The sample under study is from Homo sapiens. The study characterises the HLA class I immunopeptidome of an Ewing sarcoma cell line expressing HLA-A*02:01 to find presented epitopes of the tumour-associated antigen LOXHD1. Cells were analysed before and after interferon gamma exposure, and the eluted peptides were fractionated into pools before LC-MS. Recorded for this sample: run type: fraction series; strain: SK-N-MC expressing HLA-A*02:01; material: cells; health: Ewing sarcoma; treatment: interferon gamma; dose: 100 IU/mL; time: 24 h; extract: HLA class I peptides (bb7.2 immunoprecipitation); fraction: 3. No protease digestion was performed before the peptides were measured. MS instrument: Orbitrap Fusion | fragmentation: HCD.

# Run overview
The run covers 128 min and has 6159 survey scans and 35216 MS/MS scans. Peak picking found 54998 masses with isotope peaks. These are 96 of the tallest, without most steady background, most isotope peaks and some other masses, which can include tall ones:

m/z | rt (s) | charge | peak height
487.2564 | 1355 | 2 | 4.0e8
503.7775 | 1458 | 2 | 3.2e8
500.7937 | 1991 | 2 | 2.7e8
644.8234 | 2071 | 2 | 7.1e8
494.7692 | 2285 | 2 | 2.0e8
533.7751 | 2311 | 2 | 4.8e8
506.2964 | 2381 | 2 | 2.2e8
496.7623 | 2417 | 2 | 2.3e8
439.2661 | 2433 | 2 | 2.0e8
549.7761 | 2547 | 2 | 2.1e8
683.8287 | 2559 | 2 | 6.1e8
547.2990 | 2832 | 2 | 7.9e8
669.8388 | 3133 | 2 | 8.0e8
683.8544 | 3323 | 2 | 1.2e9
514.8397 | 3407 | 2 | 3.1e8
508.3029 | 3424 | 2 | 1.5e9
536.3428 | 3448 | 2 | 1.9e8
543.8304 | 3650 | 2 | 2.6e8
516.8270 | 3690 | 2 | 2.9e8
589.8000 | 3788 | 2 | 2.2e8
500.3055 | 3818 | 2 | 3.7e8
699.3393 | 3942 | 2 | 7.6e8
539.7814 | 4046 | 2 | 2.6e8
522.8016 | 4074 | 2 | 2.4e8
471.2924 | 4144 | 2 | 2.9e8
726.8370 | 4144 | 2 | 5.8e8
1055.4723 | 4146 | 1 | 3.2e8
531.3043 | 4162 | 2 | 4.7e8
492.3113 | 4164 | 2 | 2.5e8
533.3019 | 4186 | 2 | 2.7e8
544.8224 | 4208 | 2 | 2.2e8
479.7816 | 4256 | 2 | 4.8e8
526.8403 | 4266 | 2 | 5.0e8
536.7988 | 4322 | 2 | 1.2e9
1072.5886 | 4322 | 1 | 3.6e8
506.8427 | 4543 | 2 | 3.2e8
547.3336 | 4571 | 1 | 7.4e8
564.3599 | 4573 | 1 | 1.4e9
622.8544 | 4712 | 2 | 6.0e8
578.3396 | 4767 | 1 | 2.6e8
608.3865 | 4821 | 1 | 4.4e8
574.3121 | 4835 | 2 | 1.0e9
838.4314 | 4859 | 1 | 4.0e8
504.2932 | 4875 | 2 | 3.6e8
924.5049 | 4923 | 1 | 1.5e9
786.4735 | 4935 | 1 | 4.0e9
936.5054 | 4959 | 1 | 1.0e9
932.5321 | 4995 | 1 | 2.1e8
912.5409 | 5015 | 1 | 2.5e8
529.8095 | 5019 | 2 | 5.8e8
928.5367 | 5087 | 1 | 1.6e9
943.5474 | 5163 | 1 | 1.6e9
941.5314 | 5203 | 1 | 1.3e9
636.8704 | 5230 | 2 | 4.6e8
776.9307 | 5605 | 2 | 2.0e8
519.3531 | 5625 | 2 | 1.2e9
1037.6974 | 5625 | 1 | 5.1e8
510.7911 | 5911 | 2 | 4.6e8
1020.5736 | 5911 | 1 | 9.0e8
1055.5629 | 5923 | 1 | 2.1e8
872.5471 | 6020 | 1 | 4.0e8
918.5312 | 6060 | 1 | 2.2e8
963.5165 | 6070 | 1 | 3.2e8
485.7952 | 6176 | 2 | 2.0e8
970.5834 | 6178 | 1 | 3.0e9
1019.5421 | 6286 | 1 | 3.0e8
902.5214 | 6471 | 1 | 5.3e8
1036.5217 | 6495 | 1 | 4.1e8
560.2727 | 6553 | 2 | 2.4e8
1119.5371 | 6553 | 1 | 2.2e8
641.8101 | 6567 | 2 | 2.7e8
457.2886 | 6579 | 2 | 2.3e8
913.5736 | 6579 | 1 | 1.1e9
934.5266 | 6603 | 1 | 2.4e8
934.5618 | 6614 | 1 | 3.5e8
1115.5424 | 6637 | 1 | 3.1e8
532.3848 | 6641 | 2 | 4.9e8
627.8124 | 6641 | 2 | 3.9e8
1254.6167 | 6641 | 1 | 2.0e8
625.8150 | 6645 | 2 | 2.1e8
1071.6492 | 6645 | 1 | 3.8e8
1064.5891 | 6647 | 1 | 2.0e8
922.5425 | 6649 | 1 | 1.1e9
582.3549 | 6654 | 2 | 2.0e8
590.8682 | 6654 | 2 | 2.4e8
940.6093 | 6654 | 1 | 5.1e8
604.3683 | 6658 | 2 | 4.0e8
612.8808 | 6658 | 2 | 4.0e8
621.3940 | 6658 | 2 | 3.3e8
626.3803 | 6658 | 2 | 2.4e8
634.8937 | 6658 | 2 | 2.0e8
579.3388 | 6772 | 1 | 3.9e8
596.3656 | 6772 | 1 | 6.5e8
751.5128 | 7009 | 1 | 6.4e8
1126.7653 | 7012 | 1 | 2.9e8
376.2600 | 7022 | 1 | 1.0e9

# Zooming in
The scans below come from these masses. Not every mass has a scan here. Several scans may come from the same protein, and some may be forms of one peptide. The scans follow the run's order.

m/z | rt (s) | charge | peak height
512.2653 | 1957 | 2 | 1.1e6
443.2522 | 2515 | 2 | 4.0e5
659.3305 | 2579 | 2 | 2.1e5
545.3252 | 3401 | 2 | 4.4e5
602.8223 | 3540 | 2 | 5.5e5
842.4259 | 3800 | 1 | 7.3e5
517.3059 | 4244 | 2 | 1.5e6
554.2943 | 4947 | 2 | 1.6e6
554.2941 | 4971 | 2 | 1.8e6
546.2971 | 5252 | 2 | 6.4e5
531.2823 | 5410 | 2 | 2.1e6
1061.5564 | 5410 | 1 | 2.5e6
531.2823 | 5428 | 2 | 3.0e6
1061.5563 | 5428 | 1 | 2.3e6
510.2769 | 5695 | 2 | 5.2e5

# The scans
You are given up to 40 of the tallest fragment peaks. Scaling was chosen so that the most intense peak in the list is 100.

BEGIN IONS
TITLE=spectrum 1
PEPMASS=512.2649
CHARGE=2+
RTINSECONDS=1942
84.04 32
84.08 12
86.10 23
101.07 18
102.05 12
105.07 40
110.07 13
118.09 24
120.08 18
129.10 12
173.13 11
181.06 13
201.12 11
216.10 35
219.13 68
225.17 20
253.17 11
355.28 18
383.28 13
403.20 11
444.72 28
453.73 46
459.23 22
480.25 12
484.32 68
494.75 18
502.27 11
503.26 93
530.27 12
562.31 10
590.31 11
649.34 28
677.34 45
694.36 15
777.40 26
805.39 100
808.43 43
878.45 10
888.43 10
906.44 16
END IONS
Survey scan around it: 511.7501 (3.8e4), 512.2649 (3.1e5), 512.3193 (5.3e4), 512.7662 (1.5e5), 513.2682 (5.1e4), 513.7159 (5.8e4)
Fragment annotation: imm(Q-NH3) 84.04, imm(Q) 101.07, y1 118.09, imm(F) 120.08, y2-H2O 201.12, b2 216.10, y2 219.13, b7^2 403.20, b8-H2O^2 444.72, b8^2 453.73, b4 459.23, a5 502.27, p-H2O^2 503.26, b5 530.27, a6 649.34, b6 677.34, a7 777.40, b7 805.39, y7 808.43, a8 878.45, b8-H2O 888.43, b8 906.44
Peptide call: SQSRAFQTV [0.99]
Source protein: CXADR-like membrane protein (CLMP, Q9H6B4)

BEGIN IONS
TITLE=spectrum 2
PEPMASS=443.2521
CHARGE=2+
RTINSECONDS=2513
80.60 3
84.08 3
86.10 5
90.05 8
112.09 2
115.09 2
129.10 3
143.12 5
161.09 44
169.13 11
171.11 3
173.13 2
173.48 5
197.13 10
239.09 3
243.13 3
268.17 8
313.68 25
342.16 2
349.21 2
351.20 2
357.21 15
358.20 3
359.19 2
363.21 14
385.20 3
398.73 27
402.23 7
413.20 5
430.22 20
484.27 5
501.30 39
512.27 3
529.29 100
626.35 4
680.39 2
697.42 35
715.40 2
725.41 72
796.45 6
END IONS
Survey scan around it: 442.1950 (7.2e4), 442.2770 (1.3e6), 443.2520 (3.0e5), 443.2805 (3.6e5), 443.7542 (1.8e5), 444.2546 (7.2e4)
Fragment annotation: y1 90.05, imm(R-NH3) 112.09, int. AV-CO 143.12, y2 161.09, int. VP-CO 169.13, int. AV 171.11, int. VP 197.13, int. AVP 268.17, b6^2 313.68, b3-NH3 342.16, y4 357.21, b3 359.19, b7^2 363.21, b8^2 398.73, a4 402.23, b4-NH3 413.20, b4 430.22, a5 501.30, b5-NH3 512.27, b5 529.29, b6 626.35, a7 697.42, b7 725.41, b8 796.45
Peptide call: RMAAVPVAA [0.99]
Source protein: Cell cycle regulator of non-homologous end joining (CYREN, Q9BWK5)

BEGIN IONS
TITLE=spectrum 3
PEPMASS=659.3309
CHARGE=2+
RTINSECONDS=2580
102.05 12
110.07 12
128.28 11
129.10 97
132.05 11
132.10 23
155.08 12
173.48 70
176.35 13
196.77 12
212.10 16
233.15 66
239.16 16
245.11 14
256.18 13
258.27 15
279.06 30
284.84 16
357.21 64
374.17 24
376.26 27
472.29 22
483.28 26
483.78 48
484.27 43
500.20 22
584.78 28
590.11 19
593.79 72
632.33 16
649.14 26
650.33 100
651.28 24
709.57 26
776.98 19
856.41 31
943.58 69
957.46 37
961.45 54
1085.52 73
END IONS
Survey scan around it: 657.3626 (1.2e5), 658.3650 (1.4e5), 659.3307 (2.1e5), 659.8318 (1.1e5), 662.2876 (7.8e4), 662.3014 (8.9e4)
Fragment annotation: imm(E) 102.05, y1 132.10, int. PG 155.08, y2 233.15, b3 357.21, int. PGSEE 500.20, b11-H2O^2 584.78, b11^2 593.79, p-H2O^2 650.33, b8 856.41, b9 957.46, y9 961.45, b10 1085.52
Peptide call: KLDPGSEETQTL [0.90]
Source protein: Elongation factor 1-gamma (EEF1G, P26641)

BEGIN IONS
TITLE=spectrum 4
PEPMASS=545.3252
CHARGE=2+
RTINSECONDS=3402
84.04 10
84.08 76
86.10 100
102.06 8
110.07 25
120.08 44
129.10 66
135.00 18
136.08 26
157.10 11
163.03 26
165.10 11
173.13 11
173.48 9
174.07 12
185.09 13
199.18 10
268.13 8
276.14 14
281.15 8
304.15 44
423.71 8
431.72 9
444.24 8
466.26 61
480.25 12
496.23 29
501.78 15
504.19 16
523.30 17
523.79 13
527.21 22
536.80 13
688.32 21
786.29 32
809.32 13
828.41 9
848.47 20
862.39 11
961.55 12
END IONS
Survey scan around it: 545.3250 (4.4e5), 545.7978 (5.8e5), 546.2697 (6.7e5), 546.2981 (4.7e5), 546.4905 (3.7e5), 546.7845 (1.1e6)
Fragment annotation: imm(E-H2O) 84.04, imm(K-NH3) 84.08, imm(L/I) 86.10, imm(E) 102.06, imm(F) 120.08, y7 848.47, y8 961.55
Peptide call: KLQELFGRV [0.80]; none of these [0.20]
Source protein: Tetratricopeptide repeat protein 27 (TTC27, Q6P3X3), if the peptide is right

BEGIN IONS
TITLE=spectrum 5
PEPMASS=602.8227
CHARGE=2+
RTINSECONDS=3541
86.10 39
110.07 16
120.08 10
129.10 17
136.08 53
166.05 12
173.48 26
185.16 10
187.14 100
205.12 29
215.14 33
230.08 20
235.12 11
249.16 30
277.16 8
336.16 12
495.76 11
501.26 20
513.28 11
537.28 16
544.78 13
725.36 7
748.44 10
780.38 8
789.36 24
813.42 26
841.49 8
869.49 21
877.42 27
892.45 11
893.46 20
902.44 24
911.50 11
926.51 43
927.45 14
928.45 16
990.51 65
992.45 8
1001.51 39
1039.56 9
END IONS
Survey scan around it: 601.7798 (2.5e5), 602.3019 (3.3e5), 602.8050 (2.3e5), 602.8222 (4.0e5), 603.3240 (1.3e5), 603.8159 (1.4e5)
Fragment annotation: imm(L/I) 86.10, a2 187.14, b2 215.14, y3 336.16, y9^2 495.76, b10^2 537.28, y8-CH4SO 813.42, a8 841.49, b8 869.49, y8 877.42, b9 926.51, y9 990.51
Peptide call: TILNDRGVGM(ox)L [0.99]
Source protein: Nck-associated protein 1 (NCKAP1, Q9Y2A7)
Likely co-fragmented peptide: RQLDM(ox)ELVSV [z=2] - y2 205.12, b4 513.28, b6 789.36, b7 902.44, b8 1001.51

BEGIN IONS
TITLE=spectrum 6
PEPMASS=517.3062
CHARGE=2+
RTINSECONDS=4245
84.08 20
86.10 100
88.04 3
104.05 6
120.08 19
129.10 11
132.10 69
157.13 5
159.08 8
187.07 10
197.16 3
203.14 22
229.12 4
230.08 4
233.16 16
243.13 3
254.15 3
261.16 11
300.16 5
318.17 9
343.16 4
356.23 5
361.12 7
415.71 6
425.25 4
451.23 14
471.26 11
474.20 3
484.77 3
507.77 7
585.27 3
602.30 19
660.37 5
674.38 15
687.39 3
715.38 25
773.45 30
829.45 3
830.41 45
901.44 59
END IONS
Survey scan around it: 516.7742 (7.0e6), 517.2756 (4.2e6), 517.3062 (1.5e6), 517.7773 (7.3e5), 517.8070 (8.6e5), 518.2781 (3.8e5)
Fragment annotation: imm(L/I) 86.10, imm(F) 120.08, y1 132.10, int. GE-CO 159.08, int. GE 187.07, a2 233.16, b2 261.16, y6 674.38, y7 773.45
Peptide call: FLVGERVTL [0.80]; FIRVIGSEL [0.10]
Source protein: Elongation factor 1-gamma (EEF1G, P26641), if the peptide is right
Likely co-fragmented peptide: KLNDMIDAI [z=2] - y2 203.14, y3 318.17, b3 356.23, b4 471.26, b5 602.30, b6 715.38, b7 830.41, b8 901.44

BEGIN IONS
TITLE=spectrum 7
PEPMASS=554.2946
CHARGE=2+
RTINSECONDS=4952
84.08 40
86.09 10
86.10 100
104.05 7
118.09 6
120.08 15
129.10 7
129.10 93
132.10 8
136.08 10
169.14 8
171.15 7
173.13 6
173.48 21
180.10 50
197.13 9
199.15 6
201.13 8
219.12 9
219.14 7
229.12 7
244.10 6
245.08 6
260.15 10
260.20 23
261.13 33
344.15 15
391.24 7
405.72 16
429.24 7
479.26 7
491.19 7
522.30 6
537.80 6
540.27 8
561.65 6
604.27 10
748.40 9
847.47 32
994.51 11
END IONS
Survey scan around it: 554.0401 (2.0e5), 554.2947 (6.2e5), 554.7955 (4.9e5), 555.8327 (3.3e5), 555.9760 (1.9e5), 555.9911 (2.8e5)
Fragment annotation: imm(K-NH3) 84.08, imm(L/I) 86.10, imm(M) 104.05, y1 132.10, b2-CH4SO 197.13, y2 260.20, b2 261.13, int. VED 344.15, y3 391.24, int. M(ox)VED 491.19, p-CH4SO^2 522.30, b5-CH4SO 540.27, b5 604.27, y6 748.40, y7 847.47, y8 994.51
Peptide call: IM(ox)VEDIMKL [0.99]
Source protein: Protein C19orf12 (C19orf12, Q9NSK7)

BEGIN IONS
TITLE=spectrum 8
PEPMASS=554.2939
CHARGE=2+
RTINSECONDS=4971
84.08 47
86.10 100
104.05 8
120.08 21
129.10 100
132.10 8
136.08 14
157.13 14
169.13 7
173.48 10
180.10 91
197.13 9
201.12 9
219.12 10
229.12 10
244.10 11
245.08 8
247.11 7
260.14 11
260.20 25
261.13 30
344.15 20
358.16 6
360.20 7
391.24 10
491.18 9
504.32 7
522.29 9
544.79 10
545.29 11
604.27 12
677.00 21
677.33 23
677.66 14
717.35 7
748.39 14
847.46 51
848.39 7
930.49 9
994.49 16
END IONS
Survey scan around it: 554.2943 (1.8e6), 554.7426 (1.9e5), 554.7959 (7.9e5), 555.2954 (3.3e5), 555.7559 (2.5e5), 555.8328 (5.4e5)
Same precursor as scan 7 and at about the same time. The peaks in common include scan 7's b2, b5, y1, y2, y3, y6, y7 and y8.
Fragment annotation: imm(K-NH3) 84.08, imm(L/I) 86.10, imm(M) 104.05, y1 132.10, b2-CH4SO 197.13, y2 260.20, b2 261.13, int. VED 344.15, int. EDI 358.16, b3 360.20, y3 391.24, int. M(ox)VED 491.18, y4 504.32, p-CH4SO^2 522.29, p-H2O^2 545.29, b5 604.27, b6 717.35, y6 748.39, y7 847.46, b7 848.39, y8-CH4SO 930.49, y8 994.49
Peptide call: IM(ox)VEDIMKL [0.99]
Source protein: Protein C19orf12 (C19orf12, Q9NSK7)

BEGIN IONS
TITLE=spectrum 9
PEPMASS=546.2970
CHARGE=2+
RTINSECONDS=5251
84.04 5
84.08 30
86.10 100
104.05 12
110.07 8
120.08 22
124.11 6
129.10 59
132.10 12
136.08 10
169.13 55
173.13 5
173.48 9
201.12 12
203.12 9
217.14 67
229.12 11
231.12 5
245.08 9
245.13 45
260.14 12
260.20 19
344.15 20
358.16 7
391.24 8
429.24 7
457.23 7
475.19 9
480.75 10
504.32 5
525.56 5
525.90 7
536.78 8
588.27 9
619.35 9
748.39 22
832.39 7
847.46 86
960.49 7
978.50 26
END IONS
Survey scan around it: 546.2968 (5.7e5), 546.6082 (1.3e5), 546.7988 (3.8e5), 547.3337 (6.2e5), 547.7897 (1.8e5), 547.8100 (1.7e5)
Against scan 8, the neutral mass is about 15.99 Da lighter. Recurring here: scan 8's y1, y2, y3, y4, y6 and y7. Moved by the same mass: scan 8's b2 to 245.13, b5 to 588.27, b7 to 832.39, y8 to 978.50.
Fragment annotation: imm(E-H2O) 84.04, imm(K-NH3) 84.08, imm(L/I) 86.10, imm(M) 104.05, y1 132.10, int. VE-CO 201.12, int. MV-CO 203.12, a2 217.14, int. VE 229.12, int. MV 231.12, int. ED 245.08, b2 245.13, int. MK 260.14, y2 260.20, int. VED 344.15, int. EDI 358.16, y3 391.24, int. VEDI 457.23, int. MVED 475.19, b8^2 480.75, y4 504.32, b5 588.27, y5 619.35, y6 748.39, b7 832.39, y7 847.46, b8 960.49, y8 978.50
Peptide call: IMVEDIMKL [0.99]
Source protein: Protein C19orf12 (C19orf12, Q9NSK7)

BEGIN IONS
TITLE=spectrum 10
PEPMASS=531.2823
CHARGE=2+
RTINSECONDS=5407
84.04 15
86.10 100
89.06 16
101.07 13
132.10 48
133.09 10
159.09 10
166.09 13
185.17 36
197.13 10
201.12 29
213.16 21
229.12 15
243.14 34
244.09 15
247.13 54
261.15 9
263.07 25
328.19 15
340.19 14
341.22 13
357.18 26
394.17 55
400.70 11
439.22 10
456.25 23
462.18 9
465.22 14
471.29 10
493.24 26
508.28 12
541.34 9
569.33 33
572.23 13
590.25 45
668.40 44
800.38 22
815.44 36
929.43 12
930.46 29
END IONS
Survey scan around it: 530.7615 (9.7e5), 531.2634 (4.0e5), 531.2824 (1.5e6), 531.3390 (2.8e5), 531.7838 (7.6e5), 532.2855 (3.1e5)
Fragment annotation: imm(Q-NH3) 84.04, imm(L/I) 86.10, imm(Q) 101.07, y1 132.10, a2 185.17, b2 213.16, y2-H2O 229.12, int. QD 244.09, y2 247.13, int. M(ox)D 263.07, int. DLV 328.19, b3 341.22, int. LQD 357.18, y3 394.17, b4-NH3 439.22, b4 456.25, y4 493.24, a5 541.34, b5 569.33, b6 668.40, b7 815.44, b8 930.46
Peptide call: VLQDLVM(ox)DI [0.99]
Source protein: Coatomer subunit beta (COPB1, P53618)

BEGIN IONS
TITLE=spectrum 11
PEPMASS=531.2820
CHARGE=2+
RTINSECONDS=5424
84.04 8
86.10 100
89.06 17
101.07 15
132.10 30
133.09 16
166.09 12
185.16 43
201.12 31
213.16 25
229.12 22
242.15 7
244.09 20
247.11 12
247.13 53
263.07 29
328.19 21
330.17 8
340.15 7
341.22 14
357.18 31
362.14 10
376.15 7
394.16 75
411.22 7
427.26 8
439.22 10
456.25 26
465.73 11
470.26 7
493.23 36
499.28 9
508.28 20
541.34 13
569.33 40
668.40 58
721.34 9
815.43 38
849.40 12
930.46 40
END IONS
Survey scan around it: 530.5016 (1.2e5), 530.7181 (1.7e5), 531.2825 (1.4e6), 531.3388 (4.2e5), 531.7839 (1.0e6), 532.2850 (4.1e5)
The same precursor as scan 10 and at about the same time. Recurring here: scan 10's b5, b6, b7, b8, y1, y2, y3 and y4.
Fragment annotation: imm(Q-NH3) 84.04, imm(L/I) 86.10, imm(Q) 101.07, y1 132.10, a2 185.16, b2 213.16, y2-H2O 229.12, int. LQ 242.15, int. QD 244.09, int. VM(ox) 247.11, y2 247.13, int. M(ox)D 263.07, int. DLV 328.19, y3-CH4SO 330.17, b3 341.22, int. LQD 357.18, int. VM(ox)D 362.14, y3-H2O 376.15, y3 394.16, b4-NH3 439.22, b4 456.25, int. LQDL 470.26, y4 493.23, p-CH4SO^2 499.28, a5 541.34, b5 569.33, b6 668.40, y6 721.34, b7 815.43, y7 849.40, b8 930.46
Peptide call: VLQDLVM(ox)DI [0.99]
Source protein: Coatomer subunit beta (COPB1, P53618)

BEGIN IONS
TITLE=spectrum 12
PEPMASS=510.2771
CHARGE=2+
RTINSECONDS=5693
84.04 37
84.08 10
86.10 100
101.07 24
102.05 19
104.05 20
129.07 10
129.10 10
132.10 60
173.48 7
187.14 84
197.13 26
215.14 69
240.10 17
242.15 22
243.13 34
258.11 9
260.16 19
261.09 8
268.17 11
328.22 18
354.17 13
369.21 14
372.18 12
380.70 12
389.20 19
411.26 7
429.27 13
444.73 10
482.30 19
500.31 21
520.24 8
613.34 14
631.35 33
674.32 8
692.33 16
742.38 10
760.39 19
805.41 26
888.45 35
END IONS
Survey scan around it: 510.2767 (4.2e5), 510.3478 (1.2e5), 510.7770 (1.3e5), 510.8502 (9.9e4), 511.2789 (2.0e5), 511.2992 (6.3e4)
Fragment annotation: imm(E-H2O) 84.04, imm(L/I) 86.10, imm(Q) 101.07, imm(E) 102.05, imm(M) 104.05, y1 132.10, a2 187.14, b2-H2O 197.13, b2 215.14, int. EQ-H2O 240.10, y2-H2O 242.15, y2-NH3 243.13, int. EQ 258.11, y2 260.16, int. ME 261.09, b3 328.22, y3-NH3 372.18, y3 389.20, b4-H2O 411.26, b4 429.27, b5-H2O 482.30, b5 500.31, y4 520.24, b6-H2O 613.34, b6 631.35, y6-H2O 674.32, y6 692.33, b7-H2O 742.38, b7 760.39, y7 805.41, b8 888.45
Peptide call: TLITAMEQL [0.99]
Source protein: ATP-dependent RNA helicase DHX8 (DHX8, Q14562)

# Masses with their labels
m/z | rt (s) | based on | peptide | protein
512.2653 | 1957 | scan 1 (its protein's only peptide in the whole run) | SQSRAFQTV | CLMP (rests on one peptide)
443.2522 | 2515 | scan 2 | RMAAVPVAA | CYREN
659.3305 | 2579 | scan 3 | KLDPGSEETQTL | EEF1G
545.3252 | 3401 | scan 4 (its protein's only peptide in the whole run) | KLQELFGRV (uncertain) | TTC27, if the peptide is right (rests on one peptide)
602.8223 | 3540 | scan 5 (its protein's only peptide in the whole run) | TILNDRGVGM(ox)L | NCKAP1 (rests on one peptide)
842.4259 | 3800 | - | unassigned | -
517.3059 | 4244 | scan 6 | FLVGERVTL (uncertain) | EEF1G, if the peptide is right
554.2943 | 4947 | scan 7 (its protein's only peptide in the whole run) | IM(ox)VEDIMKL | C19orf12 (rests on one peptide)
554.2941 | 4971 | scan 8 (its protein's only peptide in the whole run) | IM(ox)VEDIMKL | C19orf12 (rests on one peptide)
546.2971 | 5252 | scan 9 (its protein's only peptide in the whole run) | IMVEDIMKL | C19orf12 (rests on one peptide)
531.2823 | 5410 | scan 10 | VLQDLVM(ox)DI | COPB1
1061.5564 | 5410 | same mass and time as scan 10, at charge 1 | VLQDLVM(ox)DI | COPB1
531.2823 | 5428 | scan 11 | VLQDLVM(ox)DI | COPB1
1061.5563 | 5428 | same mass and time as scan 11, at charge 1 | VLQDLVM(ox)DI | COPB1
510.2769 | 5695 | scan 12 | TLITAMEQL | DHX8